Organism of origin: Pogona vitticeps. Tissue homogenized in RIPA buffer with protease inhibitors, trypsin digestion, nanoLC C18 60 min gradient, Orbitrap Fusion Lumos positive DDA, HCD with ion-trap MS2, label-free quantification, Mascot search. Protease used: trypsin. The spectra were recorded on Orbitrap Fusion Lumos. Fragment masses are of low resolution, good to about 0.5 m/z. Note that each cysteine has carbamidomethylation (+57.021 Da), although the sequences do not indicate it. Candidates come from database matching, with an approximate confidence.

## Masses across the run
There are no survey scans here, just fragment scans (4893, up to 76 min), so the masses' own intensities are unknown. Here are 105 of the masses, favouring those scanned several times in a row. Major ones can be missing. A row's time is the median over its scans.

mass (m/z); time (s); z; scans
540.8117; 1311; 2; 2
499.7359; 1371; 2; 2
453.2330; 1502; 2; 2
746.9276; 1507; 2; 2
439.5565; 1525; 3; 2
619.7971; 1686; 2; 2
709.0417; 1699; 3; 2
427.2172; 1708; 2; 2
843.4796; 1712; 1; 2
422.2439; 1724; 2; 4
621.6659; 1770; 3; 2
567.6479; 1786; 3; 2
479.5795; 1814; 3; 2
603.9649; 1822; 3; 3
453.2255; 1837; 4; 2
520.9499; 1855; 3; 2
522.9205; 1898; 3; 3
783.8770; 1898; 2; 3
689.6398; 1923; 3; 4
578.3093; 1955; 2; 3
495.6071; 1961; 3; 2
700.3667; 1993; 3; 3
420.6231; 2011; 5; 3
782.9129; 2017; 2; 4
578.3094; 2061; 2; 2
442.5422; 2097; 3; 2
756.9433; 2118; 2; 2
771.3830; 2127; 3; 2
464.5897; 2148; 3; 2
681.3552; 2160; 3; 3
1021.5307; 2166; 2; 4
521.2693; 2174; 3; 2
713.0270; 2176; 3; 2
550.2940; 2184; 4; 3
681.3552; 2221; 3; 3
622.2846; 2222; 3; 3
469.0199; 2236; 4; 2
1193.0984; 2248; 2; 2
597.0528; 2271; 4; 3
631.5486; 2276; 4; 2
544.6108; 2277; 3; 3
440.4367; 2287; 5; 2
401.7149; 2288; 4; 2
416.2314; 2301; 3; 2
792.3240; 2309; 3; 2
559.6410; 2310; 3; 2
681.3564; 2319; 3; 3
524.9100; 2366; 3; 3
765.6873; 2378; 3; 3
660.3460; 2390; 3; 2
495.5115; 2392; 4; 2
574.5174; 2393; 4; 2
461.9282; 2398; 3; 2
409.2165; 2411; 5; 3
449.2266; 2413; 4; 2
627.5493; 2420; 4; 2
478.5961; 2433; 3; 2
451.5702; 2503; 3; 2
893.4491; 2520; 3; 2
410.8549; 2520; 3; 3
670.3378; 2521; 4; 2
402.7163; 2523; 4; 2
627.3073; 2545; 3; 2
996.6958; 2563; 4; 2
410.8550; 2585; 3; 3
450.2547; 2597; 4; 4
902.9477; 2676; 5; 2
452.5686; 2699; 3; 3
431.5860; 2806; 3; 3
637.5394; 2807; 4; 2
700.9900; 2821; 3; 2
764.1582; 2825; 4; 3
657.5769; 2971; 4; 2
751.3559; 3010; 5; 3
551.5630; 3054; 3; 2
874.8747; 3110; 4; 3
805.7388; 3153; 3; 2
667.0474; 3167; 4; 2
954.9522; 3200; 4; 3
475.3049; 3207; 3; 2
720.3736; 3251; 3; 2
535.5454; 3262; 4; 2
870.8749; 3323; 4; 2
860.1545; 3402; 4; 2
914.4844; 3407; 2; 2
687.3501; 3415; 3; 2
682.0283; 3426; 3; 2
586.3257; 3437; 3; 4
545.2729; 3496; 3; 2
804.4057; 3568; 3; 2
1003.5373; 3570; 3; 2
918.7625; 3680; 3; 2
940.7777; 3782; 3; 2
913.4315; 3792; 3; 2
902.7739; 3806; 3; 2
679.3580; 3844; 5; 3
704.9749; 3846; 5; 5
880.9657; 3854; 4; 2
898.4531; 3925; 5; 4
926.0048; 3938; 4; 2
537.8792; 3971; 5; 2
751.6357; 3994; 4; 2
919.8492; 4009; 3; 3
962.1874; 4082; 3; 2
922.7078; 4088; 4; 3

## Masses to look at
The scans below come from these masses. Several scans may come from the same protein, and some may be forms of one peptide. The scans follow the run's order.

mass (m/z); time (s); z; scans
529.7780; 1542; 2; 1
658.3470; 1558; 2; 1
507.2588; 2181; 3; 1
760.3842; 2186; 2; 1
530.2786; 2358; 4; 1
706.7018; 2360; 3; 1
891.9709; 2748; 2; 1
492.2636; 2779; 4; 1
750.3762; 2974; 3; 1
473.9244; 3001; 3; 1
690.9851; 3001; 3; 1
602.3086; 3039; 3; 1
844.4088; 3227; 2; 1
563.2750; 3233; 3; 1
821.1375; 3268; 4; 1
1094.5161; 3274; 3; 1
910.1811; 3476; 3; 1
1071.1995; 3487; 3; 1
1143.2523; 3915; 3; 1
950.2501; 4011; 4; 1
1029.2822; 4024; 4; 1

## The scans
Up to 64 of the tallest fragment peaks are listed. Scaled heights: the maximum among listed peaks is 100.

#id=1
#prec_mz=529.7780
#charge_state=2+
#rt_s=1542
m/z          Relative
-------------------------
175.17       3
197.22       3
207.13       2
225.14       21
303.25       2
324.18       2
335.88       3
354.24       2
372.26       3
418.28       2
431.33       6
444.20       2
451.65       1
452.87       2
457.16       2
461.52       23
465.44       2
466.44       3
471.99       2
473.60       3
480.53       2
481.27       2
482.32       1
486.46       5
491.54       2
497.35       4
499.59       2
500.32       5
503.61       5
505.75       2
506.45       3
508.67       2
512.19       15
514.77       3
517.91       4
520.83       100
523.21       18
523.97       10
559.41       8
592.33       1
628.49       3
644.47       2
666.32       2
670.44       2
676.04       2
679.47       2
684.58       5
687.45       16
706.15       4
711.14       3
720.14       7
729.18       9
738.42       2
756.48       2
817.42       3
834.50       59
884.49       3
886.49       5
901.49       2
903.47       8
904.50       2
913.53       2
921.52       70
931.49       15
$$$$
Leading candidate: HSFQKQQR, 0.99
Protein: Alpha-adducin (ADD1, A0A6J0V1Q7)
Matched peaks: 175.17 -> y1, 197.22 -> a2, 207.13 -> b2-H2O, 225.14 -> b2, 303.25 -> y2, 372.26 -> b3, 431.33 -> y3, 461.52 -> y7^2+, 500.32 -> b4, 520.83 -> precursor-H2O^2+, 559.41 -> y4, 628.49 -> b5, 670.44 -> y5-NH3, 687.45 -> y5, 817.42 -> y6-NH3, 834.50 -> y6, 884.49 -> b7, 903.47 -> y7-H2O, 921.52 -> y7

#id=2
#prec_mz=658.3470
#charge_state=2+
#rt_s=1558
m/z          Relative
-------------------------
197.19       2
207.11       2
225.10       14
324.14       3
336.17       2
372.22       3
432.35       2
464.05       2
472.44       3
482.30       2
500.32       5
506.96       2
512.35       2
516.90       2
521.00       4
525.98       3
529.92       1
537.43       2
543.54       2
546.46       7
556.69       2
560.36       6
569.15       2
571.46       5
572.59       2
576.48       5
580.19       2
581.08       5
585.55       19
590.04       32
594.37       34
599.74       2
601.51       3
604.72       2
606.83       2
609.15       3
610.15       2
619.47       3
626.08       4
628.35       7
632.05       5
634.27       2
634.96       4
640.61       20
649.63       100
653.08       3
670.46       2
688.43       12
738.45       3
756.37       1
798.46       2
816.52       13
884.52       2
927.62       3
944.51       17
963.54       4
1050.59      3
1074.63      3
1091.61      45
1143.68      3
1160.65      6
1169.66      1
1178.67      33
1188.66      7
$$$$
Relative to scan 1, the neutral mass is about 257.14 Da heavier. The peaks in common include that scan's b2, b3, b4, b5 and b7. Moved by the same mass: scan 1's y2 to 560.36 (y4 here), y3 to 688.43 (y5 here), y4 to 816.52 (y6 here), y5 to 944.51 (y7 here), y6 to 1091.61 (y8 here).
Leading candidate: HSFQKQQREK, 0.99
Protein: Alpha-adducin (ADD1, A0A6J0V1Q7)
Matched peaks: 207.11 -> b2-H2O, 225.10 -> b2, 372.22 -> b3, 500.32 -> b4, 546.46 -> y8^2+, 560.36 -> y4, 585.55 -> b9^2+, 590.04 -> y9^2+, 628.35 -> b5, 649.63 -> precursor-H2O^2+, 670.46 -> y5-H2O, 688.43 -> y5, 738.45 -> b6-H2O, 756.37 -> b6, 798.46 -> y6-H2O, 816.52 -> y6, 884.52 -> b7, 927.62 -> y7-NH3, 944.51 -> y7, 1074.63 -> y8-NH3, 1091.61 -> y8, 1160.65 -> y9-H2O, 1169.66 -> b9, 1178.67 -> y9

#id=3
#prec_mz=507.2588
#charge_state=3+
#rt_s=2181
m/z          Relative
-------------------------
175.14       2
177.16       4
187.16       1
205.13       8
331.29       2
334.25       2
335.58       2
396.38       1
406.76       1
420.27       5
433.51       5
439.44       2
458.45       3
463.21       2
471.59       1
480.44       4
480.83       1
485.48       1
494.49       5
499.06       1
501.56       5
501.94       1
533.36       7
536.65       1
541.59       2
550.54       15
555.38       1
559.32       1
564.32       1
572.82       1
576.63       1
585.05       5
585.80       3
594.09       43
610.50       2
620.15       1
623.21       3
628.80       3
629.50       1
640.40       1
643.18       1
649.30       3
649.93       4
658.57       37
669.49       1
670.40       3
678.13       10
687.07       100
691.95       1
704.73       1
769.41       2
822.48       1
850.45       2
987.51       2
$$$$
Leading candidate: FGESSSRVHLSSAR, 0.99
Protein: Neurofilament light polypeptide (NEFL, A0ABM5EP57)
Matched peaks: 177.16 -> a2, 205.13 -> b2, 334.25 -> b3, 420.27 -> y4, 463.21 -> y8^2+, 494.49 -> b9^2+, 533.36 -> y5, 550.54 -> y10^2+, 594.09 -> y11^2+, 628.80 -> b12-H2O^2+, 658.57 -> y12^2+, 670.40 -> y6, 678.13 -> y13-H2O^2+, 687.07 -> y13^2+, 769.41 -> y7, 850.45 -> b8, 987.51 -> b9

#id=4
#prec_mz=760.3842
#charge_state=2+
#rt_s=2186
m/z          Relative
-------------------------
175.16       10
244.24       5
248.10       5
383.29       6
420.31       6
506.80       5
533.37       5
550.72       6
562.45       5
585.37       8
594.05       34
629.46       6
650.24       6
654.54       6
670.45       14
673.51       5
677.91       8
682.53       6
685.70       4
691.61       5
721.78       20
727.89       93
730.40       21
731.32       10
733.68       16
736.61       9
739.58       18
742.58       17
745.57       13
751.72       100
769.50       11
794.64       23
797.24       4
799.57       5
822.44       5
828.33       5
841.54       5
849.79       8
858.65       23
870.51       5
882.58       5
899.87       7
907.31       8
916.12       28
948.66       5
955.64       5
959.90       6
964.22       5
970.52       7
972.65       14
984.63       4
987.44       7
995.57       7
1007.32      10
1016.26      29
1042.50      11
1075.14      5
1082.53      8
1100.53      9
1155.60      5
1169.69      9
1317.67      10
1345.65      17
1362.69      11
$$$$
Same neutral mass as scan 3, at another charge and at about the same time. Recurring here: that scan's b9, y4, y5, y6, y7 and y11^2+.
Leading candidate: FGESSSRVHLSSAR, 0.99
Protein: Neurofilament light polypeptide (NEFL, A0ABM5EP57)
Matched peaks: 175.16 -> y1, 420.31 -> y4, 506.80 -> y9^2+, 533.37 -> y5, 594.05 -> y11^2+, 670.45 -> y6, 677.91 -> y13-H2O^2+, 751.72 -> precursor-H2O^2+, 769.50 -> y7, 822.44 -> a8, 970.52 -> b9-NH3, 987.44 -> b9, 995.57 -> y9-NH3, 1100.53 -> b10, 1169.69 -> y11-NH3 or b11-H2O, 1317.67 -> a13, 1345.65 -> b13

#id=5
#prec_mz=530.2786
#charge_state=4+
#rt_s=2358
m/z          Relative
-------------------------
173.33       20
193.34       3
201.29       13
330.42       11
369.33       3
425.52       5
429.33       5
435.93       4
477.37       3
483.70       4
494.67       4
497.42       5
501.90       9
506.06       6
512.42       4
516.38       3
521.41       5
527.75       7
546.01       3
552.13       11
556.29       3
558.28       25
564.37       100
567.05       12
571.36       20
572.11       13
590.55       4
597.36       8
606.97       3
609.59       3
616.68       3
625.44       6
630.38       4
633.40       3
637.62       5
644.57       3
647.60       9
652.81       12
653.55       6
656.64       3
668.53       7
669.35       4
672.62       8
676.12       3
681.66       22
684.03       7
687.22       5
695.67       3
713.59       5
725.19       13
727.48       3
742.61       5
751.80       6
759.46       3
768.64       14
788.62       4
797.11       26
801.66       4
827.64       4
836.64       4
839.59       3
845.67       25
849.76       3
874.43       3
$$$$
Leading candidate: SLEVPGSSGYSSQTIKKGHR, 0.99
Protein: 26S proteasome non-ATPase regulatory subunit 4 (LOC110081456, A0ABM5F4V0)
Matched peaks: 201.29 -> b2, 369.33 -> y3, 429.33 -> b4, 497.42 -> y4, 564.37 -> y16^3+, 571.36 -> y10^2+, 625.44 -> y5, 652.81 -> y11^2+, 681.66 -> y12^2+, 725.19 -> y13^2+, 768.64 -> y14^2+, 797.11 -> y15^2+, 839.59 -> y7, 845.67 -> y16^2+

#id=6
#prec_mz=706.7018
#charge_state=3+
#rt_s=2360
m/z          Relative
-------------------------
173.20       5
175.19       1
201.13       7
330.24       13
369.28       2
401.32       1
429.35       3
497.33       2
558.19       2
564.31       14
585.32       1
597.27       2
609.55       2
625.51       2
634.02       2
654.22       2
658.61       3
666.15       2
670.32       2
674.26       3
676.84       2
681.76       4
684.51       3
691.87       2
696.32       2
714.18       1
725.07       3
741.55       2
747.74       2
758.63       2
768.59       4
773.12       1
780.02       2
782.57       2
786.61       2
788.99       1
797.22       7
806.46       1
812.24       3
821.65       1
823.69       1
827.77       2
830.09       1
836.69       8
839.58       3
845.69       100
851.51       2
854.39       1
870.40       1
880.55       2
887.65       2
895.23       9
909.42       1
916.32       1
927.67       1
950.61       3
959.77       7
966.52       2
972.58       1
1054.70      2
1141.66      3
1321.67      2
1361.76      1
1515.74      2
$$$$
Same neutral mass as scan 5, in a different charge state and at about the same time. The peaks in common include scan 5's b4, y5, y7, y13^2+, y14^2+, y15^2+, y16^2+ and y16^3+.
Leading candidate: SLEVPGSSGYSSQTIKKGHR, 0.99
Protein: 26S proteasome non-ATPase regulatory subunit 4 (LOC110081456, A0ABM5F4V0)
Matched peaks: 173.20 -> a2, 201.13 -> b2, 330.24 -> b3, 429.35 -> b4, 564.31 -> y16^3+, 625.51 -> y5, 725.07 -> y13^2+, 768.59 -> y14^2+, 797.22 -> y15^2+, 836.69 -> y16-H2O^2+, 839.58 -> y7, 845.69 -> y16^2+, 895.23 -> y17^2+ or b18-H2O^2+, 959.77 -> y18^2+, 1054.70 -> y9, 1141.66 -> y10, 1361.76 -> y12

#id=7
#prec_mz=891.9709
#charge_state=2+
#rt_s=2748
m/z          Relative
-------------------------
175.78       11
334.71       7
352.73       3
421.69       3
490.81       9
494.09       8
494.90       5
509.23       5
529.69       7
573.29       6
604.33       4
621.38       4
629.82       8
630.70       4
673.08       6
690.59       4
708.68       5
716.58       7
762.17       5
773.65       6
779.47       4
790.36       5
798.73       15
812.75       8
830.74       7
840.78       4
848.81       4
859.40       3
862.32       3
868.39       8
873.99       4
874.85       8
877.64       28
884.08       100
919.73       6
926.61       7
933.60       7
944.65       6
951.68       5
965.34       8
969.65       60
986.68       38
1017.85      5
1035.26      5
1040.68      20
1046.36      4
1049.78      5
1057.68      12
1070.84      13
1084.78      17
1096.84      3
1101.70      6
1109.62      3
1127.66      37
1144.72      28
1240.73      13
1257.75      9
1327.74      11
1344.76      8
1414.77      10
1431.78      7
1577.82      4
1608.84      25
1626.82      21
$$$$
Leading candidate: STYSSLSAPVSSVSVRR, 0.99
Protein: Neurofilament light polypeptide (NEFL, A0ABM5EP57)
Matched peaks: 494.09 -> y9^2+, 509.23 -> b5-NH3, 621.38 -> b6-H2O, 673.08 -> y13^2+, 716.58 -> y14^2+, 779.47 -> b8-H2O, 790.36 -> y7, 969.65 -> y9-NH3, 986.68 -> y9, 1040.68 -> y10-NH3, 1057.68 -> y10, 1127.66 -> y11-NH3, 1144.72 -> y11, 1240.73 -> y12-NH3, 1257.75 -> y12, 1327.74 -> y13-NH3, 1344.76 -> y13, 1414.77 -> y14-NH3, 1431.78 -> y14, 1577.82 -> y15-NH3, 1608.84 -> b16

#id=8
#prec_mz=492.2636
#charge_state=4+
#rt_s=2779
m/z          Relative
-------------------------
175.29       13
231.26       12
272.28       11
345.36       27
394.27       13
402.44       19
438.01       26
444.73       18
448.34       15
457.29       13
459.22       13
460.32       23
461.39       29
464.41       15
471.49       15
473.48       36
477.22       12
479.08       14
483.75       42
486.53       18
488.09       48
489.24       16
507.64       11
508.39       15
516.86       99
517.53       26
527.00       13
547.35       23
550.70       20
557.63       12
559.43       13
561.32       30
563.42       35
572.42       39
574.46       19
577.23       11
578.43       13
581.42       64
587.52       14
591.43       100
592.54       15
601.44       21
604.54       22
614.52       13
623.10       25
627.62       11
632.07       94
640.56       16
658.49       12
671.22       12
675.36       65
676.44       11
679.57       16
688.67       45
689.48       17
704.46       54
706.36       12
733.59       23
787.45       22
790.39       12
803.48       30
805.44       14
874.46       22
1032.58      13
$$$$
Leading candidate: SRFTVLTESAAKNTDAVR, 0.99
Protein: Neurofilament light polypeptide (NEFL, A0ABM5EP57)
Matched peaks: 175.29 -> y1, 345.36 -> y3, 402.44 -> y7^2+, 438.01 -> y8^2+, 460.32 -> y4, 473.48 -> y9^2+, 488.09 -> precursor-H2O^4+, 516.86 -> y10^2+, 561.32 -> y5, 563.42 -> a5, 581.42 -> y11^2+, 591.43 -> b5, 592.54 -> b5 isotope, 632.07 -> y12^2+, 675.36 -> y6, 676.44 -> y6 isotope, 688.67 -> y13^2+, 704.46 -> b6, 787.45 -> b7-H2O, 803.48 -> y7, 805.44 -> b7, 874.46 -> y8, 1032.58 -> y10

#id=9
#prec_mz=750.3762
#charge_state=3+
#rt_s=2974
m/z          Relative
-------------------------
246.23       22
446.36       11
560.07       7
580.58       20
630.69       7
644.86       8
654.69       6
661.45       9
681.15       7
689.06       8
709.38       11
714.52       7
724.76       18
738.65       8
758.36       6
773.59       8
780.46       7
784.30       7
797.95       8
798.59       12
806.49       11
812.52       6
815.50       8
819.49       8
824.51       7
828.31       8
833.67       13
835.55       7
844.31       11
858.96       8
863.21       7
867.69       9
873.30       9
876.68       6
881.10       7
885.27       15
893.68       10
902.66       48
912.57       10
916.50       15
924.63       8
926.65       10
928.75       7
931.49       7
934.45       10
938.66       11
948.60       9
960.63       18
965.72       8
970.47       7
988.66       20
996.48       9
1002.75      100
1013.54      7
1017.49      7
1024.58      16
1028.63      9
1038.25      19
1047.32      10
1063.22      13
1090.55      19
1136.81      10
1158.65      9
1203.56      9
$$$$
Leading candidate: ALQARYEEEILSREDAEAR, 0.99
Protein: Neurofilament light polypeptide (NEFL, A0ABM5EP57)
Matched peaks: 246.23 -> y2, 446.36 -> y4, 580.58 -> y10^2+, 644.86 -> y11^2+, 709.38 -> y12^2+, 780.46 -> b13^2+, 815.50 -> b7-NH3, 893.68 -> b15-H2O^2+, 902.66 -> b15^2+, 916.50 -> y8-NH3, 924.63 -> y15-H2O^2+, 1002.75 -> b17^2+, 1038.25 -> b18^2+, 1090.55 -> b9, 1203.56 -> b10

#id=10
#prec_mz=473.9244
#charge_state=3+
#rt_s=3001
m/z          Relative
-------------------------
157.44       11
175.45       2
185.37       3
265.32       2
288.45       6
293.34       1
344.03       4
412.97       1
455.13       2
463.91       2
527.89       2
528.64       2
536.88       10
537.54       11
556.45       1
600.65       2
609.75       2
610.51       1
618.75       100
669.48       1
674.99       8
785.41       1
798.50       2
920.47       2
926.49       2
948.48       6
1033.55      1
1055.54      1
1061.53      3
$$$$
Leading candidate: ALYEQEIRELR, 0.99
Protein: Neurofilament light polypeptide (NEFL, A0ABM5EP57)
Matched peaks: 157.44 -> a2 or y1-H2O, 185.37 -> b2, 288.45 -> y2, 344.03 -> y5^2+, 536.88 -> y8^2+, 618.75 -> y9^2+, 674.99 -> y10^2+

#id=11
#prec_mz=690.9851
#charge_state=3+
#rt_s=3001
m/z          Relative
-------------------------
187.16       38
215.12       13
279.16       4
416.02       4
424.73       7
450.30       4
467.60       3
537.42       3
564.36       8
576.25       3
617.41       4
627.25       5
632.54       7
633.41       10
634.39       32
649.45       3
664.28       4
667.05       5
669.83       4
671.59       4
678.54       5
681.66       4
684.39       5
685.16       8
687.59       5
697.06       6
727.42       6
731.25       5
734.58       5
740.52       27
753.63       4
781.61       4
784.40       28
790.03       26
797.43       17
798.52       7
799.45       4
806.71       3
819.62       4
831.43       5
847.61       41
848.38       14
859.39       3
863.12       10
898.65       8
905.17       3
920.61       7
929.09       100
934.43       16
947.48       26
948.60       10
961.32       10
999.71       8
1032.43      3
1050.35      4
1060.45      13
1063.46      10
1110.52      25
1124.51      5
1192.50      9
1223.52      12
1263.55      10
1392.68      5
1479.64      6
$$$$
Leading candidate: TLYDVSEAEEHYPAQYR, 0.99
Protein: Metabotropic glutamate receptor 5 isoform X1 (GRM5, A0A6J0V119)
Matched peaks: 187.16 -> a2, 215.12 -> b2, 632.54 -> y10^2+, 634.39 -> y5, 697.06 -> y11^2+, 740.52 -> y12^2+, 790.03 -> y13^2+, 797.43 -> y6, 798.52 -> y6 isotope, 847.61 -> y14^2+, 929.09 -> y15^2+, 934.43 -> y7, 1063.46 -> y8, 1192.50 -> y9, 1263.55 -> y10, 1392.68 -> y11, 1479.64 -> y12

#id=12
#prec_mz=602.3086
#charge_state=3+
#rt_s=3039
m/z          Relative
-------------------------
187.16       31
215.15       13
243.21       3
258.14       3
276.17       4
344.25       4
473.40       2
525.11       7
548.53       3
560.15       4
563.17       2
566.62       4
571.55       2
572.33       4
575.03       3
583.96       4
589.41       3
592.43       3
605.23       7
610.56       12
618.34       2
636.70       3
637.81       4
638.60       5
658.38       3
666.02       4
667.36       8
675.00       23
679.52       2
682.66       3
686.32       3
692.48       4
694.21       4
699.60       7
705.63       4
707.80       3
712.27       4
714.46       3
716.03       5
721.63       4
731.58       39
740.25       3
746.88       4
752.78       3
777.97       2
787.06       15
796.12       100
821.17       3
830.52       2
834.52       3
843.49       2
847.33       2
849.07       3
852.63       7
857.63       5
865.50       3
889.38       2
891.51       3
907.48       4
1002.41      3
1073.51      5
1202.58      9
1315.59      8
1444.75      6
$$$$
Leading candidate: TLEIEATRGMNEALEK, 0.99
Protein: Neurofilament light polypeptide (NEFL, A0ABM5EP57)
Matched peaks: 187.16 -> a2, 215.15 -> b2, 258.14 -> y2-H2O, 276.17 -> y2, 344.25 -> b3, 572.33 -> y5-NH3, 575.03 -> y10^2+, 589.41 -> y5, 610.56 -> y11^2+, 675.00 -> y12^2+, 686.32 -> y6-NH3, 731.58 -> y13^2+, 787.06 -> y14-H2O^2+, 796.12 -> y14^2+, 834.52 -> y7, 852.63 -> y15^2+, 891.51 -> y8, 1202.58 -> y11-NH3

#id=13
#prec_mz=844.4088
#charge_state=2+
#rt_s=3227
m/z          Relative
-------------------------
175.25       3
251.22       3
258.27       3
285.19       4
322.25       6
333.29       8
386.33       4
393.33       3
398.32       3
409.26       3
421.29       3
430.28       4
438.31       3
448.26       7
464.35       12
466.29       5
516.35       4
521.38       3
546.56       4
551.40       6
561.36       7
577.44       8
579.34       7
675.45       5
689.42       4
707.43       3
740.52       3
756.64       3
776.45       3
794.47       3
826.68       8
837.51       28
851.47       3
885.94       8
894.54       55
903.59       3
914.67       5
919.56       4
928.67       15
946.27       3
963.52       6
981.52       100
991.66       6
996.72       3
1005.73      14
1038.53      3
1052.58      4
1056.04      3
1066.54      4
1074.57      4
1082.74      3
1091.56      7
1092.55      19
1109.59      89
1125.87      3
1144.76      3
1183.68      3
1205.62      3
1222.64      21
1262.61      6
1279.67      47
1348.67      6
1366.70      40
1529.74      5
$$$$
Leading candidate: SAYSGLQSGPYLMSAR, 0.99
Protein: Neurofilament light polypeptide (NEFL, A0ABM5EP57)
Matched peaks: 175.25 -> y1, 322.25 -> b3, 333.29 -> y3, 409.26 -> b4, 438.31 -> a5, 448.26 -> b5-H2O, 464.35 -> y4, 466.29 -> b5, 551.40 -> a6, 561.36 -> b6-H2O, 577.44 -> y5, 579.34 -> b6, 689.42 -> b7-H2O, 707.43 -> b7, 740.52 -> y6, 776.45 -> b8-H2O, 794.47 -> b8, 837.51 -> y7, 851.47 -> b9, 894.54 -> y8, 963.52 -> y9-H2O, 981.52 -> y9, 1091.56 -> y10-H2O, 1092.55 -> y10-NH3, 1109.59 -> y10, 1205.62 -> y11-NH3, 1222.64 -> y11, 1262.61 -> y12-NH3, 1279.67 -> y12, 1348.67 -> y13-H2O, 1366.70 -> y13, 1529.74 -> y14

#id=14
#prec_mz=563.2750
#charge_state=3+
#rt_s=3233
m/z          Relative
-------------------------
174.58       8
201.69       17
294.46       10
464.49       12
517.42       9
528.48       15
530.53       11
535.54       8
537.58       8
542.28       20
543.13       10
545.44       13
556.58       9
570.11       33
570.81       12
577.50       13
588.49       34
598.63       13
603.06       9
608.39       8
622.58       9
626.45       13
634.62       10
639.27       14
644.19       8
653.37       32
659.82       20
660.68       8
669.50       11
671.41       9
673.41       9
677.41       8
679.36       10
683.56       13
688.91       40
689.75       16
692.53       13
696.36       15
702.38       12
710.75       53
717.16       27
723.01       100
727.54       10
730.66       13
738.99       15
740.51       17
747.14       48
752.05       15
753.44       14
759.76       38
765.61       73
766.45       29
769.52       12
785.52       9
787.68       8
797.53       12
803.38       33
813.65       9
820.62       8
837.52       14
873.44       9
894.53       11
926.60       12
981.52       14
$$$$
The same neutral mass as scan 13, at another charge and at about the same time. Shared peaks include scan 13's y4, y5, y6, y7, y8 and y9.
Leading candidate: SAYSGLQSGPYLMSAR, 0.99
Protein: Neurofilament light polypeptide (NEFL, A0ABM5EP57)
Matched peaks: 464.49 -> y4, 556.58 -> b11^2+, 577.50 -> y5, 669.50 -> b13-H2O^2+, 740.51 -> y6, 765.61 -> y14^2+, 820.62 -> y7-NH3, 837.52 -> y7, 894.53 -> y8, 981.52 -> y9

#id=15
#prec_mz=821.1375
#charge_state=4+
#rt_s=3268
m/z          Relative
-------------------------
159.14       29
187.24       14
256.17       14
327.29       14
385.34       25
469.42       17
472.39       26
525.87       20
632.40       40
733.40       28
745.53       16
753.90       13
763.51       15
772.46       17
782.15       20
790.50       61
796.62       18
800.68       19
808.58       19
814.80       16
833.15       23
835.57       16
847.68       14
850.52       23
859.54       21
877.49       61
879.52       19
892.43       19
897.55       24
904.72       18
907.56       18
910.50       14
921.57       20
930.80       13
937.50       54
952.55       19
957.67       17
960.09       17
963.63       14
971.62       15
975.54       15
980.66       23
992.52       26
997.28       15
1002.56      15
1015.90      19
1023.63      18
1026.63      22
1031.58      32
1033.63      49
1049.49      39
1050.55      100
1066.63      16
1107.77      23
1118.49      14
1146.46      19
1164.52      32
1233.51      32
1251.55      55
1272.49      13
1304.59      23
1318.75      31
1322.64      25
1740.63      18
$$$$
Leading candidate: SKKYSDVEIPASVTGYSFASDGDSGTCSPLR, 0.99
Protein: Alpha-adducin (ADD1, A0A6J0V1Q7)
Matched peaks: 327.29 -> b3-NH3, 385.34 -> y3, 469.42 -> b8^2+, 472.39 -> y4, 525.87 -> b9^2+, 632.40 -> y5, 733.40 -> y6, 772.46 -> y7-H2O, 782.15 -> b15^2+, 790.50 -> y7, 808.58 -> b7, 850.52 -> b25^3+, 859.54 -> y8-H2O, 877.49 -> y8, 937.50 -> b8, 971.62 -> b18-H2O^2+, 975.54 -> y9-NH3, 980.66 -> b18^2+, 992.52 -> y9, 1015.90 -> b19^2+, 1023.63 -> y20-H2O^2+, 1033.63 -> b9-NH3, 1049.49 -> y10, 1050.55 -> b9, 1146.46 -> y11-H2O, 1164.52 -> y11, 1251.55 -> y12, 1304.59 -> y13-H2O, 1322.64 -> y13

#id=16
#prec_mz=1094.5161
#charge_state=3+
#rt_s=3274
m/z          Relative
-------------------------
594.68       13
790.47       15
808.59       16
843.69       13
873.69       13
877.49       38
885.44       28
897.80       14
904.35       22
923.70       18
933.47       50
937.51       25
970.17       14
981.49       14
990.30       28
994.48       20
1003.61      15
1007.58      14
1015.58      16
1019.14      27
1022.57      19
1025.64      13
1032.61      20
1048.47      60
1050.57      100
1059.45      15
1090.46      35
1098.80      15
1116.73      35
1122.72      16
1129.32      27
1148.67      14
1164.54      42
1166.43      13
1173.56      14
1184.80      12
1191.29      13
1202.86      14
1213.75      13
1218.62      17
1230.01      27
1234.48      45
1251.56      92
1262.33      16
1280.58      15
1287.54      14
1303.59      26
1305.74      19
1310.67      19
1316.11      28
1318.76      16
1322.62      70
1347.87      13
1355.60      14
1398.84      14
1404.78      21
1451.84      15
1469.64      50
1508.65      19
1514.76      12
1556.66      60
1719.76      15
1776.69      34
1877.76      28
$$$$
Same neutral mass as scan 15, at another charge and at about the same time. Shared peaks include that scan's b7, b8, b9, y8, y11, y12 and y13.
Leading candidate: SKKYSDVEIPASVTGYSFASDGDSGTCSPLR, 0.99
Protein: Alpha-adducin (ADD1, A0A6J0V1Q7)
Matched peaks: 790.47 -> y7 or b7-H2O, 808.59 -> b7, 877.49 -> y8, 937.51 -> b8, 1022.57 -> a9, 1032.61 -> y20^2+ or b9-H2O, 1050.57 -> b9, 1116.73 -> y22^2+, 1164.54 -> y11, 1218.62 -> b11, 1234.48 -> y12-NH3, 1251.56 -> y12, 1287.54 -> y25^2+ or b12-H2O, 1305.74 -> b12, 1322.62 -> y13, 1404.78 -> b13, 1469.64 -> y14, 1556.66 -> y15, 1719.76 -> y16, 1776.69 -> y17, 1877.76 -> y18

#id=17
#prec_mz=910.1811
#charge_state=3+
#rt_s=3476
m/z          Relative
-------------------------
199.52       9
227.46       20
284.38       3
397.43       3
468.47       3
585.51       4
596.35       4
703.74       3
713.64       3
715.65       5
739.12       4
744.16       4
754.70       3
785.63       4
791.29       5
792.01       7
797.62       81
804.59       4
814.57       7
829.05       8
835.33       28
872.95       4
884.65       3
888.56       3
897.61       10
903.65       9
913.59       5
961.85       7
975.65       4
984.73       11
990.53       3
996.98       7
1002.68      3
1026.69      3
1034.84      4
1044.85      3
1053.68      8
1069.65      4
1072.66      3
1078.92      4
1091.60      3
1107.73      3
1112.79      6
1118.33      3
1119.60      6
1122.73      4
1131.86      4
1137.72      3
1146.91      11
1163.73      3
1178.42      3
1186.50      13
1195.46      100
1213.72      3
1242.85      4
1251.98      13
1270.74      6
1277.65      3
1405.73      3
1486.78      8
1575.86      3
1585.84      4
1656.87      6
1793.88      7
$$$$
Leading candidate: no reliable match

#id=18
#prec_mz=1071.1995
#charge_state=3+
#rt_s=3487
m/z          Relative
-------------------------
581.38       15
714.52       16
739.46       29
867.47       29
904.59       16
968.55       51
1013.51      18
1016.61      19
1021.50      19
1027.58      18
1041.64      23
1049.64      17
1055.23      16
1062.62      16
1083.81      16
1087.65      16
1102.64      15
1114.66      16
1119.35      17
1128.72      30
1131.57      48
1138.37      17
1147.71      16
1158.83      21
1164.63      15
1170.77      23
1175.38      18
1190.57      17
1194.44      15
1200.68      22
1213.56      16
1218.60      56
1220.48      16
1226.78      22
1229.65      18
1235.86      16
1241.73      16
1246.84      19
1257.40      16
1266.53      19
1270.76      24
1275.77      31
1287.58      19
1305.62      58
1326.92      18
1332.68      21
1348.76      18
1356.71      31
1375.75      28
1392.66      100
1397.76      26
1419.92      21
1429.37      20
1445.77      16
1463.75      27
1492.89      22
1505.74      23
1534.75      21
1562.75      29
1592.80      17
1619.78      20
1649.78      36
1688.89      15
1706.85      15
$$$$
Leading candidate: LLEGEETRLSFTSVGSLSSSYTQSATTFGR, 0.99
Protein: Neurofilament light polypeptide (NEFL, A0ABM5EP57)
Matched peaks: 581.38 -> y5, 739.46 -> y7, 867.47 -> y8, 968.55 -> y9, 1128.72 -> b10, 1131.57 -> y10, 1218.60 -> y11, 1275.77 -> b11, 1287.58 -> y12-H2O, 1305.62 -> y12, 1348.76 -> a12, 1392.66 -> y13, 1445.77 -> b13-H2O, 1463.75 -> b13, 1505.74 -> y14, 1562.75 -> b14, 1592.80 -> y15, 1619.78 -> b15, 1649.78 -> y16, 1688.89 -> b16-H2O, 1706.85 -> b16

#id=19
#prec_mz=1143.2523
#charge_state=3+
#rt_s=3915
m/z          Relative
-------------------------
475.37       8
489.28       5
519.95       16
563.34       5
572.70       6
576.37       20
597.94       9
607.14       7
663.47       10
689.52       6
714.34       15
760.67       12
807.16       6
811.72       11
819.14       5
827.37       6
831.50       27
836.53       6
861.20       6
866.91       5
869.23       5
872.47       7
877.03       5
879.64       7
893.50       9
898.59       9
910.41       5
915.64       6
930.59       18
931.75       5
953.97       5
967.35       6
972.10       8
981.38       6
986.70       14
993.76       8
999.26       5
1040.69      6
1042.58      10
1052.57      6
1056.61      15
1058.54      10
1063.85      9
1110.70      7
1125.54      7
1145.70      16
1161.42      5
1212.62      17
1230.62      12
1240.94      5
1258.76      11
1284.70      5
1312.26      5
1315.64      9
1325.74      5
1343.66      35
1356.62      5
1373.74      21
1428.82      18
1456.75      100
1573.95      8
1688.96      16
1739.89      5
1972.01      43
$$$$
Leading candidate: RSYTTTTSSASSLLPSVDSLDLSQVAAISNDLK, 0.99
Protein: Neurofilament light polypeptide (NEFL, A0ABM5EP57)
Matched peaks: 489.28 -> y4, 576.37 -> y5, 663.47 -> b13-H2O^2+, 689.52 -> y6, 760.67 -> y7, 831.50 -> y8, 898.59 -> b8, 930.59 -> y9, 931.75 -> y9 isotope, 986.70 -> y19^2+, 1040.69 -> y10-H2O, 1056.61 -> b10, 1058.54 -> y10, 1125.54 -> b11-H2O, 1145.70 -> y11, 1212.62 -> b12-H2O, 1230.62 -> b12, 1258.76 -> y12, 1315.64 -> a13, 1343.66 -> b13, 1373.74 -> y13, 1428.82 -> a14, 1456.75 -> b14, 1573.95 -> y15, 1688.96 -> y16, 1739.89 -> b17, 1972.01 -> y19

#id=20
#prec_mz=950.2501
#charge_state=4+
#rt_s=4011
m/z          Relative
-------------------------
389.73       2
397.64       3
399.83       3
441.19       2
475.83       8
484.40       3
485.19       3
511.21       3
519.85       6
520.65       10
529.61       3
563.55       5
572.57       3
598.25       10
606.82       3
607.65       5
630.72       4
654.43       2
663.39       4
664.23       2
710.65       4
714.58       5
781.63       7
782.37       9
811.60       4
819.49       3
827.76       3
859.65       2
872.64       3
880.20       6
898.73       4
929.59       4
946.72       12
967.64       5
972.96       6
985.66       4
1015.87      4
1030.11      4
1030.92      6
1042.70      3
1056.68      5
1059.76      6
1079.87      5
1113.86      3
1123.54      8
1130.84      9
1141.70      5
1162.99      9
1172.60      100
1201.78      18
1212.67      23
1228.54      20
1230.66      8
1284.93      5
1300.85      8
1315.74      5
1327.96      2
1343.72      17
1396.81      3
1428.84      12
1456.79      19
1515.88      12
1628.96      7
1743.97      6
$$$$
Relative to scan 19, the neutral mass is about 370.24 Da heavier. Shared peaks include scan 19's b10, b12, b13 and b14. Shifted by that mass: that scan's y4 to 859.65 (y7 here), y5 to 946.72 (y8 here), y6 to 1059.76 (y9 here), y7 to 1130.84 (y10 here), y8 to 1201.78 (y11 here).
Leading candidate: RSYTTTTSSASSLLPSVDSLDLSQVAAISNDLKTIR, 0.99
Protein: Neurofilament light polypeptide (NEFL, A0ABM5EP57)
Matched peaks: 811.60 -> b7, 859.65 -> y7, 872.64 -> y16^2+, 946.72 -> y8, 985.66 -> b9, 1030.11 -> y19^2+, 1042.70 -> y9-NH3, 1056.68 -> b10, 1059.76 -> y9, 1079.87 -> y20^2+, 1123.54 -> y21^2+, 1130.84 -> y10, 1162.99 -> y22-H2O^2+, 1201.78 -> y11, 1212.67 -> b12-H2O, 1228.54 -> y23^2+, 1230.66 -> b12, 1284.93 -> y24^2+, 1300.85 -> y12, 1315.74 -> a13, 1343.72 -> b13, 1428.84 -> y13 or a14, 1456.79 -> b14, 1515.88 -> y14, 1628.96 -> y15, 1743.97 -> y16

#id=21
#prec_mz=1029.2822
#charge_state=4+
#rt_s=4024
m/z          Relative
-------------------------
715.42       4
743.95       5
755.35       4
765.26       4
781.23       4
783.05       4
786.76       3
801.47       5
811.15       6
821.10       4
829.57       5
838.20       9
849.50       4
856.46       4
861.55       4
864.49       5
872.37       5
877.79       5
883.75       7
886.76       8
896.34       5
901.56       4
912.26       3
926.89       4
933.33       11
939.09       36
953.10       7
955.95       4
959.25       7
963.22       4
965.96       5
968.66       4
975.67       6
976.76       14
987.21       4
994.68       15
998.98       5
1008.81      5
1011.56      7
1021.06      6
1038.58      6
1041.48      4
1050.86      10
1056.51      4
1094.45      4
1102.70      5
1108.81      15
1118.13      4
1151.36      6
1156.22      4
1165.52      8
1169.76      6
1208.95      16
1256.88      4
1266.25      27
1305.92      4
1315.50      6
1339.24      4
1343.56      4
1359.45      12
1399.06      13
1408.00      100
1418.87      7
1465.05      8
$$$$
Leading candidate: SYTTTTSSASSLLPSVDSLDLSQVAAISNDLKTIRSQEK, 0.90
Protein: Neurofilament light polypeptide (NEFL, A0ABM5EP57)
Matched peaks: 861.55 -> y7, 939.09 -> y26^3+, 976.76 -> y27^3+, 994.68 -> y18^2+, 1050.86 -> y19^2+, 1102.70 -> y9, 1108.81 -> y20^2+, 1165.52 -> y21^2+, 1208.95 -> y22^2+ or b35^3+, 1266.25 -> y23^2+, 1359.45 -> y25^2+, 1399.06 -> y26-H2O^2+ or y26-NH3^2+, 1408.00 -> y26^2+, 1418.87 -> y12

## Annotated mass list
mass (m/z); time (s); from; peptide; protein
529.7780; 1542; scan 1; HSFQKQQR; ADD1
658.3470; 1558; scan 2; HSFQKQQREK; ADD1
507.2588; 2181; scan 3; FGESSSRVHLSSAR; NEFL
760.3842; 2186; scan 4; FGESSSRVHLSSAR; NEFL
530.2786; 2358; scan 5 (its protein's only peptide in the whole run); SLEVPGSSGYSSQTIKKGHR; 26S proteasome non-ATPase regulatory subunit 4 (A0ABM5F4V0) (rests on one peptide)
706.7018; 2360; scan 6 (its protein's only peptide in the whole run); SLEVPGSSGYSSQTIKKGHR; 26S proteasome non-ATPase regulatory subunit 4 (A0ABM5F4V0) (rests on one peptide)
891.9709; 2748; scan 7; STYSSLSAPVSSVSVRR; NEFL
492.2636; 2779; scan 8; SRFTVLTESAAKNTDAVR; NEFL
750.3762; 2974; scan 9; ALQARYEEEILSREDAEAR; NEFL
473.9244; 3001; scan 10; ALYEQEIRELR; NEFL
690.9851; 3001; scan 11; TLYDVSEAEEHYPAQYR; GRM5
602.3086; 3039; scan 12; TLEIEATRGMNEALEK; NEFL
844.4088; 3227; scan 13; SAYSGLQSGPYLMSAR; NEFL
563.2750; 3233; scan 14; SAYSGLQSGPYLMSAR; NEFL
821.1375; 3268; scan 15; SKKYSDVEIPASVTGYSFASDGDSGTCSPLR; ADD1
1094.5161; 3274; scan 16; SKKYSDVEIPASVTGYSFASDGDSGTCSPLR; ADD1
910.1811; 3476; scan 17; unknown; -
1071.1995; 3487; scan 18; LLEGEETRLSFTSVGSLSSSYTQSATTFGR; NEFL
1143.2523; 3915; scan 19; RSYTTTTSSASSLLPSVDSLDLSQVAAISNDLK; NEFL
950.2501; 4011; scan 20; RSYTTTTSSASSLLPSVDSLDLSQVAAISNDLKTIR; NEFL
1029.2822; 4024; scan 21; SYTTTTSSASSLLPSVDSLDLSQVAAISNDLKTIRSQEK; NEFL

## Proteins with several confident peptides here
- Scans 1, 2, 15 and 16: 3 peptides of Alpha-adducin (ADD1, A0A6J0V1Q7). These scans cover residues 403-443 of its 796 residues.
- Scans 3, 4, 7, 8, 9, 10, 12, 13, 14, 18, 19, 20 and 21: 11 peptides of Neurofilament light polypeptide (NEFL, A0ABM5EP57). These scans cover residues 17-30, 45-100, 146-156, 182-200, 292-309, 326-341 and 402-447 of its 588 residues.